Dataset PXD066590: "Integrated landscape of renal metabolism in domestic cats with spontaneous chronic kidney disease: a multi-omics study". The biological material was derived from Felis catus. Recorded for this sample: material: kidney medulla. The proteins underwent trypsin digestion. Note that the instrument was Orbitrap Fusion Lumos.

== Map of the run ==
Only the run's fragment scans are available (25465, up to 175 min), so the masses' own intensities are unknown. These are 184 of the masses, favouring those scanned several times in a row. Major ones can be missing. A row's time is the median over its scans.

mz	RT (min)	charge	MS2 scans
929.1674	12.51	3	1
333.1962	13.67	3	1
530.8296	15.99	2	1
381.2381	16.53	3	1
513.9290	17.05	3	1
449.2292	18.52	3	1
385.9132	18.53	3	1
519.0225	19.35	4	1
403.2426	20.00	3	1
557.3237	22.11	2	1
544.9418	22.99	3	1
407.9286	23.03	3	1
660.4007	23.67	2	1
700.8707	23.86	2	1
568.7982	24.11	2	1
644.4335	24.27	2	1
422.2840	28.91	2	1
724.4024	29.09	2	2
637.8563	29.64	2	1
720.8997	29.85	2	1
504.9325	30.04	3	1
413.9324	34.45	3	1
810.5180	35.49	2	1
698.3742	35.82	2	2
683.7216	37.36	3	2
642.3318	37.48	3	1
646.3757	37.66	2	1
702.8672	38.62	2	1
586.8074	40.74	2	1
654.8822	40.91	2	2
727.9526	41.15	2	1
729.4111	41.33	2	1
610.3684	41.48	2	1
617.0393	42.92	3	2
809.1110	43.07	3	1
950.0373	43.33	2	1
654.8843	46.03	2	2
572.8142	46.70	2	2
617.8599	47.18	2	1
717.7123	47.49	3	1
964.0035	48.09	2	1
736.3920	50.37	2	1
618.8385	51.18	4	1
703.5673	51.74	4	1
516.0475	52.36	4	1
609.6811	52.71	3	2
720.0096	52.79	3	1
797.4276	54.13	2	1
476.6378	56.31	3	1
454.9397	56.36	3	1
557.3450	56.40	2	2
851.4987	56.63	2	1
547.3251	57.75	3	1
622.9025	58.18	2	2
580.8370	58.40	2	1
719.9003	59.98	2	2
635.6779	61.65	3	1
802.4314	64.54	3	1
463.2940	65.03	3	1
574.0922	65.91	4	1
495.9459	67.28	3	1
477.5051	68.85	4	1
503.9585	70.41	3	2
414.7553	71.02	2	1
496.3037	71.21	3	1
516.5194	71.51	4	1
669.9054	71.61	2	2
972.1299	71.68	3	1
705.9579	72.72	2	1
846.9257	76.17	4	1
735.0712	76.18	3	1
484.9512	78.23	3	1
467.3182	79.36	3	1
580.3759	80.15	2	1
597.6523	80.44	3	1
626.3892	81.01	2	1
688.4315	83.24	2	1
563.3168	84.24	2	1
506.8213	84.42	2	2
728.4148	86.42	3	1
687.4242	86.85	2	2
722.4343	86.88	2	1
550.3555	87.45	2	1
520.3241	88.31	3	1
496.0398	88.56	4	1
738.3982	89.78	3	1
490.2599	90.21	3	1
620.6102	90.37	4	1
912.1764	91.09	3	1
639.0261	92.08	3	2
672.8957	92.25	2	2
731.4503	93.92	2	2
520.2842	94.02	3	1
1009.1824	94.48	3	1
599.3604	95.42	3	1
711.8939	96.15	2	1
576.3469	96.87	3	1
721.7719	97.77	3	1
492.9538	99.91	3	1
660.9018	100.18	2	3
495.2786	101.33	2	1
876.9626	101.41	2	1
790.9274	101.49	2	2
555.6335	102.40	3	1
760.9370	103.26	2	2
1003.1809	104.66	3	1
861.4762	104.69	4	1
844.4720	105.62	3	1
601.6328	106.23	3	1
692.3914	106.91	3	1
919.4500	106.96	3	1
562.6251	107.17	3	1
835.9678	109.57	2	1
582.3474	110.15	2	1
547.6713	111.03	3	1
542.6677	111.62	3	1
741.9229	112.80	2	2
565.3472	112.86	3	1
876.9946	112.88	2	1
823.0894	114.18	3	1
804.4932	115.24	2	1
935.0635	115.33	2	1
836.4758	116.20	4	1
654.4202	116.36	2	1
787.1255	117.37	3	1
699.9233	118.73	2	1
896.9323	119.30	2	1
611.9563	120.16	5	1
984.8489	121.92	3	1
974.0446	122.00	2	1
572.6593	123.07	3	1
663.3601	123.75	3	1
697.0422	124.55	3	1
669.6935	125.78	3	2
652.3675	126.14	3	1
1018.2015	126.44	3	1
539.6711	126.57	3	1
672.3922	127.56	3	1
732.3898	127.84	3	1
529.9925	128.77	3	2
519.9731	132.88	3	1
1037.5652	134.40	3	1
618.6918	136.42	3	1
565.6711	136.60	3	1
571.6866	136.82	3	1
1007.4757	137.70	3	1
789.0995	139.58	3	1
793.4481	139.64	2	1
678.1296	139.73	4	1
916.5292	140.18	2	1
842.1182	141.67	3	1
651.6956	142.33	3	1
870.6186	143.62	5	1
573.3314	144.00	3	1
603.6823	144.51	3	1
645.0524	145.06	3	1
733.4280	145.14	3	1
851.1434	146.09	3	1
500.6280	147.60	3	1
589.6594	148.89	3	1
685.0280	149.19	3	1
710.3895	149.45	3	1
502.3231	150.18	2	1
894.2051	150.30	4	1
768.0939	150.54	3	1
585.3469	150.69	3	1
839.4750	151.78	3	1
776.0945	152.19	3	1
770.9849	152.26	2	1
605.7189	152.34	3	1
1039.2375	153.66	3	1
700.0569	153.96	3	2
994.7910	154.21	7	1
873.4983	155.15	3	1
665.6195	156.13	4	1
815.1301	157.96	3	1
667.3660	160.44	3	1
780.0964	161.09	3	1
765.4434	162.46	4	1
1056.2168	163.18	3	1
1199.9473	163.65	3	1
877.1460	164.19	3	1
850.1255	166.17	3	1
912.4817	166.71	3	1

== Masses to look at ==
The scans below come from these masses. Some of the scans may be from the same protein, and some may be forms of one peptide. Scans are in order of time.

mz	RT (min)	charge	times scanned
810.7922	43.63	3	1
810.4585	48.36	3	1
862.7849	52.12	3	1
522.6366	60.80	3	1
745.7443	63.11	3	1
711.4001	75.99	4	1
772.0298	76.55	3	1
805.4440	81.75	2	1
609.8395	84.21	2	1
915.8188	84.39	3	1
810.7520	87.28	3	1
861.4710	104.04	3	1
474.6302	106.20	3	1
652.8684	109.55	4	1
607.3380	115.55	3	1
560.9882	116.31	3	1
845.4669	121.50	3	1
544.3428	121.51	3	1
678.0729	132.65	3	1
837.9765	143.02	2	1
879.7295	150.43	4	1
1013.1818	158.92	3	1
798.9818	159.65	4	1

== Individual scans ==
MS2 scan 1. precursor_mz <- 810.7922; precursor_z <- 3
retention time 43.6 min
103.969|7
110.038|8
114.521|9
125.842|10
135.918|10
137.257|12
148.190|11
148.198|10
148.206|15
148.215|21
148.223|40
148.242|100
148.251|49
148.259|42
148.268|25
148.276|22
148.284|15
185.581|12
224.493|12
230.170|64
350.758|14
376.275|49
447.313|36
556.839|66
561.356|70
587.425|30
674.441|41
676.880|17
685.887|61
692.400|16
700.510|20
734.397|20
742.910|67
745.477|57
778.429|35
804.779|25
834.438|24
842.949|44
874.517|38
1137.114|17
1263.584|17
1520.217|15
Interpretation: (+229.16)-K(+229.16)LPAEN(+0.98)GSNNAEALNAK(+229.16) selected as M+1
Confidence in the match: probable, 90%
Fragment ions: 230.170 whole tag, 350.758 b2++, 376.275 y1, 447.313 y2, 556.839 b6++, 561.356 y3, 587.425 b1, 674.441 y4, 676.880 b9-H2O++, 685.887 b9++, 700.510 b2, 734.397 b10-NH3++, 742.910 b10++, 745.477 y5, 778.429 b11++, 804.779 prec-NH3+++, 834.438 b12-NH3++, 842.949 b12++, 874.517 y6

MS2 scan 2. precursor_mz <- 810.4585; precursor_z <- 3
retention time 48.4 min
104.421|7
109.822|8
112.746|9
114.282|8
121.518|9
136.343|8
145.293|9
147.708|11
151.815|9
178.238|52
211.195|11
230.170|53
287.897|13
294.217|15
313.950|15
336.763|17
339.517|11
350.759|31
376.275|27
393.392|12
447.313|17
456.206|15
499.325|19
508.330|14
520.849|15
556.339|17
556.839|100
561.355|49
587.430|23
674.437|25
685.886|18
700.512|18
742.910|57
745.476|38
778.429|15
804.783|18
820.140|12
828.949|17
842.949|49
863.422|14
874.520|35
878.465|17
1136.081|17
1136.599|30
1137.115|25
Interpretation: (+229.16)-K(+229.16)LPAEN(+0.98)GSNNAEALNAK(+229.16)
Confidence in the match: probable, 95%
Fragment ions: 230.170 whole tag, 294.217 b1++, 350.759 b2++, 376.275 y1, 447.313 y2, 499.325 b5++, 556.839 b6++, 561.355 y3, 587.430 b1, 674.437 y4, 685.886 b9++, 700.512 b2, 742.910 b10++, 745.476 y5, 778.429 b11++, 804.783 prec-NH3+++, 842.949 b12++, 874.520 y6, 878.465 b13++

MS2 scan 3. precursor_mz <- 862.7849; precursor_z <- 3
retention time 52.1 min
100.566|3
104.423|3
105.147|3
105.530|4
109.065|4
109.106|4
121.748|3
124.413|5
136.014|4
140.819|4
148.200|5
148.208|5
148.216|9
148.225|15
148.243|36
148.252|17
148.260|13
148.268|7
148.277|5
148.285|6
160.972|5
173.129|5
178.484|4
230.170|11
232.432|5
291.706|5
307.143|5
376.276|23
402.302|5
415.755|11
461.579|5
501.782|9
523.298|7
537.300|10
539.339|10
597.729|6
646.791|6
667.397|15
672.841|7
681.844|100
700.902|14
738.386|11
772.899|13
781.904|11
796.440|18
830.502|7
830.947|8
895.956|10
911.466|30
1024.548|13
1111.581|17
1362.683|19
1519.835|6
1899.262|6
Interpretation: (+229.16)-RTGSNISGASSDISLDEQYK(+229.16)
Confidence in the match: secure, 99%
Fragment ions: 230.170 whole tag, 376.276 y1, 501.782 b8++, 537.300 b9++, 539.339 y2, 667.397 y3, 672.841 b12-H2O++, 681.844 b12++, 738.386 b13++, 772.899 b14-H2O++, 781.904 b14++, 796.440 y4, 895.956 b16++, 911.466 y5, 1024.548 y6, 1111.581 y7, 1362.683 b12

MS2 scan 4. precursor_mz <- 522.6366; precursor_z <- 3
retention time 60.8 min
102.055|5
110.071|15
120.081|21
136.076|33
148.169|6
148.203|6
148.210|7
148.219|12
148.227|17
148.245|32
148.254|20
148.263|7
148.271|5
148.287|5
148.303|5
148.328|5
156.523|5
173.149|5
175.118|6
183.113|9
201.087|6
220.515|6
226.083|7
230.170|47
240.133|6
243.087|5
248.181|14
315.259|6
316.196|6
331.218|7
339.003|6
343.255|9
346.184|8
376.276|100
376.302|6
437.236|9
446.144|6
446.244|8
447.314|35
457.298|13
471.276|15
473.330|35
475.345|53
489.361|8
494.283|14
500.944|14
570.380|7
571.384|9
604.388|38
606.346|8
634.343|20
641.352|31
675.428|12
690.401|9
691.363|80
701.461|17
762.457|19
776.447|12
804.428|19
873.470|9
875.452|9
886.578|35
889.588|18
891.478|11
Interpretation: (+229.16)-GPSYGLSAEVK(+229.16)
Confidence in the match: secure, 99%
Fragment ions: 102.055 Imm-E, 136.076 Imm-Y, 230.170 whole tag, 376.276 y1, 471.276 b3, 475.345 y2, 604.388 y3, 606.346 a4, 634.343 b4, 675.428 y4, 691.363 b5, 762.457 y5, 873.470 b7-H2O, 891.478 b7

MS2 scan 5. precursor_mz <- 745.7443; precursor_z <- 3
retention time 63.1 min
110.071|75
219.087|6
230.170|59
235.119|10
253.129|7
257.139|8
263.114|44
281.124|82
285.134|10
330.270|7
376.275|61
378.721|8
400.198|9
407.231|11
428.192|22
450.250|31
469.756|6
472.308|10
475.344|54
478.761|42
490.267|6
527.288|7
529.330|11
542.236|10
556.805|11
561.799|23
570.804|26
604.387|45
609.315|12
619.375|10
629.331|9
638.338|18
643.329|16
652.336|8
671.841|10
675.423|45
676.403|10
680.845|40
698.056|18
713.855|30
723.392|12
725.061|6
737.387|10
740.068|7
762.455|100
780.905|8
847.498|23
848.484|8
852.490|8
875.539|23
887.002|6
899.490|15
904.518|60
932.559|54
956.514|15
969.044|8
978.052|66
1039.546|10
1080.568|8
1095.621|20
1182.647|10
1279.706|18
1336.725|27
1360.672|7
Relative to scan 4, the neutral mass is about 669.32 Da heavier. The peaks in common include scan 4's y1, y2, y3, y4 and y5. Shifted by that mass: scan 4's b5 to 1360.672 (b10 here).
Interpretation: (+42.01)-THFNK(+229.16)GPSYGLSAEVK(+229.16)
Confidence in the match: secure, 99%
Fragment ions: 110.071 Imm-H, 230.170 whole tag, 253.129 a2, 257.139 int(HF-CO), 263.114 b2-H2O, 281.124 b2, 285.134 int(HF), 376.275 y1, 400.198 a3, 428.192 b3, 450.250 b5++, 469.756 b6-H2O++, 472.308 int(NK(+229.16)), 475.344 y2, 478.761 b6++, 527.288 b7++, 529.330 int(NK(+229.16)G), 542.236 b4, 561.799 b8-H2O++, 570.804 b8++, 604.387 y3, 619.375 int(FNK(+229.16)), 643.329 b9-H2O++, 652.336 b9++, 671.841 b10-H2O++, 675.423 y4, 680.845 b10++, 698.056 y15+++, 737.387 b11++, 740.068 prec-NH3+++, 762.455 y5, 780.905 b12++, 847.498 y12++, 875.539 y6, 899.490 b5, 904.518 y13++, 932.559 y7, 956.514 b6, 969.044 y14-H2O++, 978.052 y14++, 1095.621 y8, 1182.647 y9, 1279.706 y10, 1336.725 y11, 1360.672 b10

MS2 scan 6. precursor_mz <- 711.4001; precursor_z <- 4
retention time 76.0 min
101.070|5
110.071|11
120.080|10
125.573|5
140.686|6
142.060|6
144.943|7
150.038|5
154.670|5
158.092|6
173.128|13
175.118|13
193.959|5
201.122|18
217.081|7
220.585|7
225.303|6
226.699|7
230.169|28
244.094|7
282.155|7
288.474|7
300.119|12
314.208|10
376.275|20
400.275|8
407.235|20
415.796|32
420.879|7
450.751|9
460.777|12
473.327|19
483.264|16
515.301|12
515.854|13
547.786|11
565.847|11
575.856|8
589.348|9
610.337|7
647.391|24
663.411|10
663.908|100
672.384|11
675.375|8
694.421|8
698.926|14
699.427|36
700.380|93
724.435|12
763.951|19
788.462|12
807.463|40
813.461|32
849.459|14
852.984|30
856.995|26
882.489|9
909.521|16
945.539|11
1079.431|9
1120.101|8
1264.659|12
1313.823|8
Interpretation: (+229.16)-VADGQISTEVSEAPVANDK(+229.16)PK(+229.16)
Confidence in the match: secure, 99%
Fragment ions: 101.070 Imm-Q, 173.128 int(IS-CO), 201.122 int(IS), 217.081 int(SE), 230.169 whole tag, 244.094 int(ADG), 376.275 y1, 400.275 b2, 415.796 y3++, 473.327 y2, 515.301 b3, 565.847 y6++, 663.908 y8++, 672.384 a5, 699.427 y9++, 700.380 b5, 763.951 y10++, 807.463 y11++, 813.461 b6, 856.995 y12++, 882.489 b7-H2O

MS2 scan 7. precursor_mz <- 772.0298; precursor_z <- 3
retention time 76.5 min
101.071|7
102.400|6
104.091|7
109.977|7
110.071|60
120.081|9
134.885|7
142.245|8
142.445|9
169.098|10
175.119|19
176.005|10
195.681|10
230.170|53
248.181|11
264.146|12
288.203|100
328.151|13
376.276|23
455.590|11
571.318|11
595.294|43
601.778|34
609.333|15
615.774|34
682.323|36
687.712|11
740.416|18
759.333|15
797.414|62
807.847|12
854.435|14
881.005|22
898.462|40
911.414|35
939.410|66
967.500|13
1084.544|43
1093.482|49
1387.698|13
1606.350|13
Interpretation: (+229.16)-SYDSPC(+57.02)PGHWTPEAPDLR
Confidence in the match: secure, 99%
Fragment ions: 110.071 Imm-H, 169.098 int(AP), 175.119 y1, 230.170 whole tag, 288.203 y2, 328.151 int(TPE), 571.318 y5, 595.294 b3, 615.774 b9++, 682.323 b4, 759.333 b11++, 797.414 y7, 898.462 y8, 911.414 a6, 939.410 b6, 1084.544 y9, 1093.482 b8

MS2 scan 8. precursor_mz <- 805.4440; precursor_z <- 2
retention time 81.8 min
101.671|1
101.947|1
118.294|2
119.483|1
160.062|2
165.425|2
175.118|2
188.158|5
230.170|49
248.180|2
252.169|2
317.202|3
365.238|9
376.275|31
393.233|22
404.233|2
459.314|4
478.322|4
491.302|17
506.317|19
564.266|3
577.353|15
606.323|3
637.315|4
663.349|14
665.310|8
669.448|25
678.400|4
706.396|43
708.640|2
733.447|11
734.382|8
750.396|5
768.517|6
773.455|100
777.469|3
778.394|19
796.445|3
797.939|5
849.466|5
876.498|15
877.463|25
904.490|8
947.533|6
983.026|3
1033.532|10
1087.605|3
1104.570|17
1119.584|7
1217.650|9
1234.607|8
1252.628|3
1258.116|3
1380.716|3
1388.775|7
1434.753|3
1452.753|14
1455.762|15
Interpretation: (+229.16)-YLAEVAAGDDK(+229.16)
Confidence in the match: secure, 99%
Fragment ions: 230.170 whole tag, 365.238 a1, 376.275 y1, 393.233 b1, 478.322 a2, 491.302 y2, 506.317 b2, 577.353 b3, 606.323 y3, 663.349 y4, 678.400 a4, 706.396 b4, 734.382 y5, 796.445 prec-H2O++, 876.498 b6, 904.490 y7, 947.533 b7, 1033.532 y8, 1104.570 y9, 1119.584 b9, 1217.650 y10, 1234.607 b10
Apparently also in the isolation window: (+229.16)-SSC(+57.02)TIVPLM(+15.99)K(+229.16) (2+), giving 404.233 b2, 564.266 b3, 665.310 b4, 733.447 y4, 778.394 b5, 877.463 b6, 1087.605 b8

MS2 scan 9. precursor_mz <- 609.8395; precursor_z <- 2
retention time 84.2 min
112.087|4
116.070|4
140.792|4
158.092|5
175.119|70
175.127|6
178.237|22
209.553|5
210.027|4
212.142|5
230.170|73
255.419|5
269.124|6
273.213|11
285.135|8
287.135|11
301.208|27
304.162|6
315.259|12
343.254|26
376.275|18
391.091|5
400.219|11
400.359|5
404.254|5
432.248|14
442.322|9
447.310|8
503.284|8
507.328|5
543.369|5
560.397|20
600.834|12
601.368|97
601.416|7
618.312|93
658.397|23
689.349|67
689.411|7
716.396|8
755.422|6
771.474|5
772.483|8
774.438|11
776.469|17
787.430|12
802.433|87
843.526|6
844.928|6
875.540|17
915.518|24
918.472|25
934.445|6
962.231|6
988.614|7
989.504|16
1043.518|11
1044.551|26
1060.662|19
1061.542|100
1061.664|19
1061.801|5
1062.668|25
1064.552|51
Interpretation: (+229.16)-AMADALLER
Confidence in the match: secure, 99%
Fragment ions: 112.087 Imm-R-NH3, 158.092 y1-NH3, 175.119 y1, 230.170 whole tag, 273.213 a1, 287.135 y2-NH3, 301.208 b1, 304.162 y2, 400.219 y3-NH3, 404.254 a2, 432.248 b2, 503.284 b3, 600.834 prec-H2O++, 601.368 y5, 618.312 b4, 689.349 b5, 716.396 y6, 774.438 a6, 787.430 y7, 802.433 b6, 915.518 b7, 918.472 y8, 1044.551 b8

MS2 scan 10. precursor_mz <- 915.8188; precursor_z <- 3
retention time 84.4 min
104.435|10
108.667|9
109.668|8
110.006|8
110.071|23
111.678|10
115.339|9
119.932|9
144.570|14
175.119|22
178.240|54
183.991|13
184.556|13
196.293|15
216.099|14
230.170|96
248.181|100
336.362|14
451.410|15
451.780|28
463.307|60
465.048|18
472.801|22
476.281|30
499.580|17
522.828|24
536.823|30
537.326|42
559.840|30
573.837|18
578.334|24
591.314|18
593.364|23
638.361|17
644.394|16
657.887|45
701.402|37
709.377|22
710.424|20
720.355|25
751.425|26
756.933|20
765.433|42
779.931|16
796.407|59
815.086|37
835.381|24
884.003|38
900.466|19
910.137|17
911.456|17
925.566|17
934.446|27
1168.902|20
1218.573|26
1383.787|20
Interpretation: unknown

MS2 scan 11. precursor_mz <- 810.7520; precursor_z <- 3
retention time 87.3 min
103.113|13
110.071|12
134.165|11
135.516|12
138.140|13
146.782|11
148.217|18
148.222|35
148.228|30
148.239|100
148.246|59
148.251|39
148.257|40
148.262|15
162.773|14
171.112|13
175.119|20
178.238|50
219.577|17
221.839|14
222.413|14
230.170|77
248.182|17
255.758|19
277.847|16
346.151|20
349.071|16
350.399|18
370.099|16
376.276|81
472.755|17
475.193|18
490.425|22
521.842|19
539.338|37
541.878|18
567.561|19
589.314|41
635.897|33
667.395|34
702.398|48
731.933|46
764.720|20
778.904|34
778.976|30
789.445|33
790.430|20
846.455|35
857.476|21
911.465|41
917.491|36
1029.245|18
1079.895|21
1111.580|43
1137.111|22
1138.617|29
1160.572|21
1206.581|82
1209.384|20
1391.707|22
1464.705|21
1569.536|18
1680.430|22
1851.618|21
Against scan 3, this peptide measures about 156.10 Da lighter. Shared peaks include scan 3's y1, y2, y3, y5 and y7. Shifted by that mass: scan 3's b12 to 1206.581 (b11 here).
Interpretation: (+229.16)-TGSNISGASSDISLDEQYK(+229.16)
Confidence in the match: secure, 99%
Fragment ions: 230.170 whole tag, 376.276 y1, 539.338 y2, 589.314 b4, 667.395 y3, 702.398 b5, 846.455 b7, 911.465 y5, 917.491 b8, 1111.580 y7, 1206.581 b11

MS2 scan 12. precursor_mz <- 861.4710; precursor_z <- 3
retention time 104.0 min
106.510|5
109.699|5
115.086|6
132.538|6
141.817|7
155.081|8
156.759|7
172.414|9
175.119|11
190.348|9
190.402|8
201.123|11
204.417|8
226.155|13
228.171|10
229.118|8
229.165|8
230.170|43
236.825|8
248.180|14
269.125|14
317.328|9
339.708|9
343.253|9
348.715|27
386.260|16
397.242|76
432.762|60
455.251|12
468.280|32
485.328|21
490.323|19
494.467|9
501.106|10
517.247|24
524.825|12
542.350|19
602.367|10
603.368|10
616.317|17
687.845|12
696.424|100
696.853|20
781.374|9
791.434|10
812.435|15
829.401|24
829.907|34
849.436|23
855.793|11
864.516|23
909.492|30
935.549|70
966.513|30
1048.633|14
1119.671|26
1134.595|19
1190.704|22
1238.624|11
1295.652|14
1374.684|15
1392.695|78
Interpretation: (+229.16)-GVVGPGPAAIAAPGGGGTGPPVVGGGGGGR
Confidence in the match: secure, 99%
Fragment ions: 155.081 int(GP), 175.119 y1, 230.170 whole tag, 269.125 int(PGGG), 386.260 b2, 455.251 y11++, 485.328 b3, 517.247 y7, 542.350 b4, 616.317 y8, 687.845 y18-H2O++, 696.424 b6, 696.853 y18++, 812.435 y10, 855.793 prec-NH3+++, 864.516 b8, 909.492 y11, 935.549 b9, 966.513 y12, 1048.633 b10, 1119.671 b11, 1190.704 b12, 1238.624 y16, 1295.652 y17, 1374.684 y18-H2O, 1392.695 y18

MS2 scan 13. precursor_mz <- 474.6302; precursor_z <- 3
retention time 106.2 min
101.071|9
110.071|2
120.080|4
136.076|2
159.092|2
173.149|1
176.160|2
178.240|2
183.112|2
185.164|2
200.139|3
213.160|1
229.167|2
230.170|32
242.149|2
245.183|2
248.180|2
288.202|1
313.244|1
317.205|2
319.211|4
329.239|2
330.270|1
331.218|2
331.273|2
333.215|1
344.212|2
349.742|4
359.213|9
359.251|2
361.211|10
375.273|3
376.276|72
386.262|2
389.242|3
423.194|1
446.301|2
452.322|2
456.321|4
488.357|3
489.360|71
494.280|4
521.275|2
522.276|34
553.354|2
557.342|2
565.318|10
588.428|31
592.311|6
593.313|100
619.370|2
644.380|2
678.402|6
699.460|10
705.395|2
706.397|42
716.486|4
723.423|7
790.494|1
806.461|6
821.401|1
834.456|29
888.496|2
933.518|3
Interpretation: (+229.16)-EYALQVLK(+229.16)
Confidence in the match: secure, 99%
Fragment ions: 101.071 Imm-Q, 136.076 Imm-Y, 185.164 int(VL-CO), 213.160 int(VL), 230.170 whole tag, 242.149 int(LQ), 245.183 y2++, 331.218 a1, 359.213 b1, 359.251 y1-NH3, 376.276 y1, 489.360 y2, 494.280 a2, 522.276 b2, 565.318 a3, 588.428 y3, 593.313 b3, 678.402 a4, 699.460 y4-NH3, 706.397 b4, 716.486 y4, 806.461 a5, 834.456 b5, 933.518 b6

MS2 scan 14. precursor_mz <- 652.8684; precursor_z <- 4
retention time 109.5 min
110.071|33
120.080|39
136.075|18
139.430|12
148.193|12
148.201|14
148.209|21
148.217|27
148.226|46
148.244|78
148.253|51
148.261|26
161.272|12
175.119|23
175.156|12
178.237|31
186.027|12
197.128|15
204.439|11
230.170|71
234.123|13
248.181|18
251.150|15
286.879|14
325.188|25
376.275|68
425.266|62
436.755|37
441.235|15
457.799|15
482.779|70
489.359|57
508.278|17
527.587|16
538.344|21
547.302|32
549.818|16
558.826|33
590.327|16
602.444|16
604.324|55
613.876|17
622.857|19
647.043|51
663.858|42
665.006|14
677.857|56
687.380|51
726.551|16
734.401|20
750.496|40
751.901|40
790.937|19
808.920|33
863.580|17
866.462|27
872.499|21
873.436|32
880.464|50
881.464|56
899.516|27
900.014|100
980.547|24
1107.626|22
Interpretation: (+229.16)-MK(+229.16)PVSDQEENELVILHLR
Confidence in the match: secure, 99%
Fragment ions: 110.071 Imm-H, 175.119 y1, 230.170 whole tag, 425.266 y3, 457.799 b4++, 538.344 y4, 549.818 b6-H2O++, 558.826 b6++, 622.857 b7++, 687.380 b8++, 750.496 y6, 751.901 b9++, 808.920 b10++, 863.580 y7, 873.436 b11++

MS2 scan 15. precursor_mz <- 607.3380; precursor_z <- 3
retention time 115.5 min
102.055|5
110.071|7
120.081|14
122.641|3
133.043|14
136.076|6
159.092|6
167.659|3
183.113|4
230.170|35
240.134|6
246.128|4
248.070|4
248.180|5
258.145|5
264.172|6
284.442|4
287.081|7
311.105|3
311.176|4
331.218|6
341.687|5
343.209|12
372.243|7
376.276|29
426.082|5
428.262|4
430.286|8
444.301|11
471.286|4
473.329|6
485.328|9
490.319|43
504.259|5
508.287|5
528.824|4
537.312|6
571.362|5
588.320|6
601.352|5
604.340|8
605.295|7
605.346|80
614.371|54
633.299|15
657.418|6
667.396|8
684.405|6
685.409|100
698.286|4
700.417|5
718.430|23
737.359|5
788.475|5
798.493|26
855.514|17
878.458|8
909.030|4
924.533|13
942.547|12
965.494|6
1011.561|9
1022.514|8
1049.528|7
Interpretation: (+229.16)-AALEALGSC(+57.02)LN(+0.98)NK(+229.16)
Confidence in the match: secure, 99%
Fragment ions: 102.055 Imm-E, 133.043 Imm-C(cam), 230.170 whole tag, 240.134 int(LGS-H2O), 248.070 int(SC(+57.02)), 258.145 int(LGS), 372.243 b2, 376.276 y1, 485.328 b3, 490.319 y2, 588.320 y3-NH3, 605.346 y3, 614.371 b4, 657.418 a5, 667.396 b5-H2O, 685.409 b5, 700.417 y4-H2O, 718.430 y4, 798.493 b6, 855.514 b7, 878.458 y5, 924.533 b8-H2O, 942.547 b8, 965.494 y6, 1022.514 y7

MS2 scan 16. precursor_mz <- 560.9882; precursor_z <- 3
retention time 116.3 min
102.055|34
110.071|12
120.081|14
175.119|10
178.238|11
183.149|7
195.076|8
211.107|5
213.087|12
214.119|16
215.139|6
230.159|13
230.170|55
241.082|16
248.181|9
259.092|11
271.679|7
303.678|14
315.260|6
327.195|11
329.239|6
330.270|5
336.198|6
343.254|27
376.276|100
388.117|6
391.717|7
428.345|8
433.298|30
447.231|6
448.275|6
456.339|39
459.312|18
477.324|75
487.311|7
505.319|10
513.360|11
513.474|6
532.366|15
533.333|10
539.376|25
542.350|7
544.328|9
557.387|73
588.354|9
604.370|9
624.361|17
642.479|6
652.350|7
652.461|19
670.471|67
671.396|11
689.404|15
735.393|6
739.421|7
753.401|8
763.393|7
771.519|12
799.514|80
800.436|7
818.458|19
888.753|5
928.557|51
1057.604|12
Interpretation: (+229.16)-LITLEEEM(+15.99)TK(+229.16)
Confidence in the match: secure, 99%
Fragment ions: 102.055 Imm-E, 215.139 int(IT), 230.159 y2-H2O++, 230.170 whole tag, 241.082 int(EE-H2O), 259.092 int(EE), 303.678 y3-H2O++, 315.260 a1, 343.254 b1, 376.276 y1, 428.345 a2, 456.339 b2, 459.312 y2-H2O, 477.324 y2, 539.376 b3-H2O, 557.387 b3, 624.361 y3, 642.479 a4, 652.461 b4-H2O, 670.471 b4, 689.404 y4-CH4SO, 735.393 y4-H2O, 753.401 y4, 771.519 a5, 799.514 b5, 928.557 b6, 1057.604 b7

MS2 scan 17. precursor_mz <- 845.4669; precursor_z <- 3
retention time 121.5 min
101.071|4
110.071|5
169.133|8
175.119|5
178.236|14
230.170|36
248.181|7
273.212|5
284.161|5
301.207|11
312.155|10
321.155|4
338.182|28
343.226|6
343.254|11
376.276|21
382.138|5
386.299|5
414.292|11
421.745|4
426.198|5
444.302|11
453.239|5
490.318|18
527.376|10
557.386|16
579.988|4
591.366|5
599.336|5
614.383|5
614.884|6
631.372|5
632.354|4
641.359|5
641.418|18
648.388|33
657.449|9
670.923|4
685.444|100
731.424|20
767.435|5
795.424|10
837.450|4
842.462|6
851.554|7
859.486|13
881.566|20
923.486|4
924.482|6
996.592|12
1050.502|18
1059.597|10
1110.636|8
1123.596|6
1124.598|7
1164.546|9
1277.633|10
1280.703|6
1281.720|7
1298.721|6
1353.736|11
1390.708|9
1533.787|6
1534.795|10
Interpretation: (+229.16)-LTLQPVDNSTISLQM(+15.99)GTNK(+229.16)
Confidence in the match: secure, 99%
Fragment ions: 101.071 Imm-Q, 230.170 whole tag, 312.155 int(PVD), 343.254 b1, 376.276 y1, 426.198 int(PVDN), 444.302 b2, 453.239 y6-H2O++, 490.318 y2, 557.386 b3, 591.366 y3, 648.388 y4, 657.449 a4, 685.444 b4, 731.424 y5-CH4SO, 795.424 y5, 859.486 y6-CH4SO, 881.566 b6, 923.486 y6, 996.592 b7, 1059.597 y8-CH4SO, 1110.636 b8, 1123.596 y8, 1124.598 y8 M+1, 1280.703 b10-H2O, 1298.721 b10

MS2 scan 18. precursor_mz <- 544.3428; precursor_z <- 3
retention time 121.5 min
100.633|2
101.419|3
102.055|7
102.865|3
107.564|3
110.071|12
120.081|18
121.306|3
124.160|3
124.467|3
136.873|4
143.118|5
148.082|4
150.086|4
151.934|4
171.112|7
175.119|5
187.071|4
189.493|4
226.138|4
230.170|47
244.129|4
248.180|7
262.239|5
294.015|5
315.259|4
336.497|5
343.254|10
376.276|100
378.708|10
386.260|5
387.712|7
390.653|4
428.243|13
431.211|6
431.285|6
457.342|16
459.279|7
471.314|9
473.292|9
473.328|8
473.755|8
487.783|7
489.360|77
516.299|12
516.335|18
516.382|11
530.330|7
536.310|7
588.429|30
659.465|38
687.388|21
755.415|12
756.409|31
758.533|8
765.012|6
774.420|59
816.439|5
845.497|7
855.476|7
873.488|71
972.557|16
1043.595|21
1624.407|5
Interpretation: (+229.16)-IQTDSVVAVLK(+229.16)
Confidence in the match: secure, 99%
Fragment ions: 143.118 int(VA-CO), 171.112 int(VA), 230.170 whole tag, 315.259 a1, 343.254 b1, 376.276 y1, 471.314 b2, 489.360 y2, 530.330 y8++, 588.429 y3, 659.465 y4, 687.388 b4, 756.409 b5-H2O, 758.533 y5, 774.420 b5, 845.497 a6, 855.476 b6-H2O, 873.488 b6, 972.557 b7, 1043.595 b8

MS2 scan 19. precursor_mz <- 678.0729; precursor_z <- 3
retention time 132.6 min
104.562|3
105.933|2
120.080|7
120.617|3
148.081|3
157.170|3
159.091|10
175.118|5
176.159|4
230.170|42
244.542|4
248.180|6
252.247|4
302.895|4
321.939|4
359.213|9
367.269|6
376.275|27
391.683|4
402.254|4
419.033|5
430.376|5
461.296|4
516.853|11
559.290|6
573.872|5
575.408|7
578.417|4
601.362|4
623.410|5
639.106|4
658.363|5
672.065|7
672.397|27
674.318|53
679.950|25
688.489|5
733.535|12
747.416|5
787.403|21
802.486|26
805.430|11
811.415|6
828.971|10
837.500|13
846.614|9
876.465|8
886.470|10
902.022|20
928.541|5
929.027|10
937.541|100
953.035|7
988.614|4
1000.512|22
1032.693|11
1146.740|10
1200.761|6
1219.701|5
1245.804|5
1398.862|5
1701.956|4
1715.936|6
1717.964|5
Interpretation: (+229.16)-EAEDIVNWLK(+229.16)K(+229.16)
Confidence in the match: secure, 99%
Fragment ions: 159.091 Imm-W, 230.170 whole tag, 359.213 b1, 367.269 y2++, 376.275 y1, 402.254 a2, 516.853 y4++, 559.290 b3, 573.872 y5++, 623.410 y6++, 672.065 prec-H2O+++, 672.397 prec-NH3+++, 674.318 b4, 679.950 y7++, 733.535 y2, 787.403 b5, 828.971 b10++, 837.500 y10++, 846.614 y3, 886.470 b6, 1000.512 b7, 1032.693 y4, 1146.740 y5, 1245.804 y6

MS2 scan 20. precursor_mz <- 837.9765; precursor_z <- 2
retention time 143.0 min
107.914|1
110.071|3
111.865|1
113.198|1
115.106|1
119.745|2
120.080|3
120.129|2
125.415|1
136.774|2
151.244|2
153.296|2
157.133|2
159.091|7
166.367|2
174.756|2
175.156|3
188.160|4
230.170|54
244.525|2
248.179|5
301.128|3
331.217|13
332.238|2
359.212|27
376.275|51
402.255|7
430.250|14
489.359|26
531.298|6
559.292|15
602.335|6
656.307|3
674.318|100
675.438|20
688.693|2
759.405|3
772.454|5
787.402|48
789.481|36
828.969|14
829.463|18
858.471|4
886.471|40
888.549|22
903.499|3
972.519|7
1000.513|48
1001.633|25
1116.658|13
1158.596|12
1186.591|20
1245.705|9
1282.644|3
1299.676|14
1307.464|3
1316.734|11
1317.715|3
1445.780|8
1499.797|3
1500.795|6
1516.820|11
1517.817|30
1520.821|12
Relative to scan 19, this peptide measures about 357.26 Da lighter. The peaks in common include that scan's b1, b3, b4, b5, b6, b7 and y1. Moved by the same mass: that scan's y3 to 489.359 (y2 here), y4 to 675.438 (y3 here), y5 to 789.481 (y4 here), y6 to 888.549 (y5 here).
Interpretation: (+229.16)-EAEDIVNWLK(+229.16)
Confidence in the match: secure, 99%
Fragment ions: 159.091 Imm-W, 230.170 whole tag, 301.128 int(NW), 331.217 a1, 359.212 b1, 376.275 y1, 402.255 a2, 430.250 b2, 489.359 y2, 531.298 a3, 559.292 b3, 656.307 b4-H2O, 674.318 b4, 675.438 y3, 759.405 a5, 772.454 y4-NH3, 787.402 b5, 789.481 y4, 828.969 prec-H2O++, 829.463 prec-NH3++, 858.471 a6, 886.471 b6, 888.549 y5, 972.519 a7, 1000.513 b7, 1001.633 y6, 1116.658 y7, 1158.596 a8, 1186.591 b8, 1245.705 y8, 1282.644 b9-NH3, 1299.676 b9, 1316.734 y9

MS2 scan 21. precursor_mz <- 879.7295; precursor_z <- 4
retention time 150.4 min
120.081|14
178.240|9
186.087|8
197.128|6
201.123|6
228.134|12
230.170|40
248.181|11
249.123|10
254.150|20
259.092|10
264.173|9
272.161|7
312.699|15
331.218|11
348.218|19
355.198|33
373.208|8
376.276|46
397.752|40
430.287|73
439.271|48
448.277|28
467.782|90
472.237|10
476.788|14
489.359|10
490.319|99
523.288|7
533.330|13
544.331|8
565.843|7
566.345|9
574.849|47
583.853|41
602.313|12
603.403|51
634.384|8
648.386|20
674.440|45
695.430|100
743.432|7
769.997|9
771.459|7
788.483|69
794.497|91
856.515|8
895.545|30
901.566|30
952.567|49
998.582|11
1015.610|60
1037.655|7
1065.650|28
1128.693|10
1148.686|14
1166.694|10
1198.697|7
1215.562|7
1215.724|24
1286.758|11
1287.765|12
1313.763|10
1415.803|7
Interpretation: (+229.16)-TVPPAVTGITFLSGGQSEEEASINLNAINK(+229.16)
Confidence in the match: secure, 99%
Fragment ions: 120.081 Imm-F, 186.087 int(GQ), 197.128 int(VP), 201.123 int(VT), 228.134 int(IN), 230.170 whole tag, 249.123 int(TF), 254.150 int(AVT-H2O), 259.092 int(EE), 272.161 int(AVT), 331.218 b1, 373.208 int(TGIT), 376.276 y1, 430.287 b2, 490.319 y2, 523.288 int(PPAVTG), 603.403 y3, 674.440 y4, 695.430 b5, 771.459 y5-NH3, 788.483 y5, 794.497 b6, 895.545 b7, 901.566 y6, 952.567 b8, 998.582 y7-NH3, 1015.610 y7, 1037.655 a9, 1065.650 b9, 1128.693 y8, 1148.686 b10-H2O, 1166.694 b10, 1198.697 y9-NH3, 1215.724 y9, 1286.758 y10, 1287.765 y10 M+1, 1313.763 b11, 1415.803 y11

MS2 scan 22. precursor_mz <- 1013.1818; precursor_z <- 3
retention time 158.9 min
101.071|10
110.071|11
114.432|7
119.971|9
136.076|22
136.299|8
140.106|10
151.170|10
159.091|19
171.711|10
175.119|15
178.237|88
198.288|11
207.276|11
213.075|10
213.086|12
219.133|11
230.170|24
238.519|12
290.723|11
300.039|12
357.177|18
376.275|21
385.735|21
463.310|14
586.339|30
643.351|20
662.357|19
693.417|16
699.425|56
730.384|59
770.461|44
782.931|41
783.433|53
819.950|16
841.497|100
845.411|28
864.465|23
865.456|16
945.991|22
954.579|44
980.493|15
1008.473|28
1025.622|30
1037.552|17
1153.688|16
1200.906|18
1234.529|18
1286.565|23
Interpretation: (+229.16)-VEQIAAIAQELNELDYYDSPSVNAR
Confidence in the match: secure, 99%
Fragment ions: 101.071 Imm-Q, 136.076 Imm-Y, 175.119 y1, 230.170 whole tag, 357.177 int(ELN), 586.339 b3, 643.351 y6, 699.425 b4, 730.384 y7, 770.461 b5, 841.497 b6, 845.411 y8, 954.579 b7, 1008.473 y9, 1025.622 b8, 1153.688 b9, 1286.565 y11

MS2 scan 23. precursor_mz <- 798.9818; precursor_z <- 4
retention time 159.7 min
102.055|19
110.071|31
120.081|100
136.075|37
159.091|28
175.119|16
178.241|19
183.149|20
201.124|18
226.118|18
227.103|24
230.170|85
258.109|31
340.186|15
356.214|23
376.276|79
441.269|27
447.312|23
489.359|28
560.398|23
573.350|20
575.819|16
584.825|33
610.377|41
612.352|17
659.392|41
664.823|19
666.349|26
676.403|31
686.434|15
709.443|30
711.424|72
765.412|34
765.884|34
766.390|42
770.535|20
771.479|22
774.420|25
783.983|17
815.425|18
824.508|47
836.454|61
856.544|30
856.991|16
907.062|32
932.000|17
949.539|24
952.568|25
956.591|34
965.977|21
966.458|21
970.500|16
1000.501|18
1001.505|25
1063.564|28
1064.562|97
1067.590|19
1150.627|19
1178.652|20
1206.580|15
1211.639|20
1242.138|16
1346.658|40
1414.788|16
Interpretation: (+229.16)-APDVVIGADTIVTIGGLILEK(+229.16)PADK(+229.16)
Confidence in the match: secure, 98%
Fragment ions: 102.055 Imm-E, 230.170 whole tag, 376.276 y1, 573.350 y6++, 612.352 b4, 659.392 y4, 686.434 y8++, 709.443 y16+++, 711.424 b5, 771.479 y10++, 824.508 b6, 856.544 y12++, 907.062 y13++, 952.568 b8, 956.591 y14++, 1067.590 b9, 1150.627 b10-H2O

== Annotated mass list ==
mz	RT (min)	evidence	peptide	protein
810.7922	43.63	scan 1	(+229.16)-K(+229.16)LPAEN(+0.98)GSNNAEALNAK(+229.16) selected as M+1	MYLK
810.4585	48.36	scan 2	(+229.16)-K(+229.16)LPAEN(+0.98)GSNNAEALNAK(+229.16)	MYLK
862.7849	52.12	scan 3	(+229.16)-RTGSNISGASSDISLDEQYK(+229.16)	OSBP
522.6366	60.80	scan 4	(+229.16)-GPSYGLSAEVK(+229.16)	CNN3
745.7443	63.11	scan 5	(+42.01)-THFNK(+229.16)GPSYGLSAEVK(+229.16)	CNN3
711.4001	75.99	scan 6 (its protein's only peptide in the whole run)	(+229.16)-VADGQISTEVSEAPVANDK(+229.16)PK(+229.16)	SLC6A1 (rests on one peptide)
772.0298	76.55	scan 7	(+229.16)-SYDSPC(+57.02)PGHWTPEAPDLR	NOL3
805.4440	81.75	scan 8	(+229.16)-YLAEVAAGDDK(+229.16)	YWHAZ
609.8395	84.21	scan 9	(+229.16)-AMADALLER	SHMT2
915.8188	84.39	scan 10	unlabelled	-
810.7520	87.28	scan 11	(+229.16)-TGSNISGASSDISLDEQYK(+229.16)	OSBP
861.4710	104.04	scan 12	(+229.16)-GVVGPGPAAIAAPGGGGTGPPVVGGGGGGR	OSBP
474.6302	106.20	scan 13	(+229.16)-EYALQVLK(+229.16)	SHMT2
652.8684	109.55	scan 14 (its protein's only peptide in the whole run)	(+229.16)-MK(+229.16)PVSDQEENELVILHLR	TBC1D4 (rests on one peptide)
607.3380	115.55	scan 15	(+229.16)-AALEALGSC(+57.02)LN(+0.98)NK(+229.16)	SHMT2
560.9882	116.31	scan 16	(+229.16)-LITLEEEM(+15.99)TK(+229.16)	P4HB
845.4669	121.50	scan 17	(+229.16)-LTLQPVDNSTISLQM(+15.99)GTNK(+229.16)	CNN3
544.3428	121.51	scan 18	(+229.16)-IQTDSVVAVLK(+229.16)	HMBS
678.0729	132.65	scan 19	(+229.16)-EAEDIVNWLK(+229.16)K(+229.16)	P4HB
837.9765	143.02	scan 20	(+229.16)-EAEDIVNWLK(+229.16)	P4HB
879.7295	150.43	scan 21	(+229.16)-TVPPAVTGITFLSGGQSEEEASINLNAINK(+229.16)	ALDOA
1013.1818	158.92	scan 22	(+229.16)-VEQIAAIAQELNELDYYDSPSVNAR	ACTN1
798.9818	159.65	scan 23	(+229.16)-APDVVIGADTIVTIGGLILEK(+229.16)PADK(+229.16)	ASMTL

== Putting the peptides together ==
- Scans 3, 11 and 12: 3 peptides of Oxysterol-binding protein (OSBP, A0ABI8APW9). These scans cover residues 8-37 and 377-396 of its 808 residues.
- Scans 4, 5 and 17: 3 peptides of Calponin (CNN3, A0ABI7Y7Y3). These scans cover residues 2-17 and 296-314 of its 392 residues.
- Scans 9, 13 and 15: 3 peptides of Serine hydroxymethyltransferase (SHMT2, A0ABI7YGU1). These scans cover residues 411-423, 677-684 and 688-696 of its 832 residues.
- Scans 16, 19 and 20: 3 peptides of Protein disulfide-isomerase (P4HB, A0ABI7YP54). These scans cover residues 123-133 and 319-328 of its 510 residues.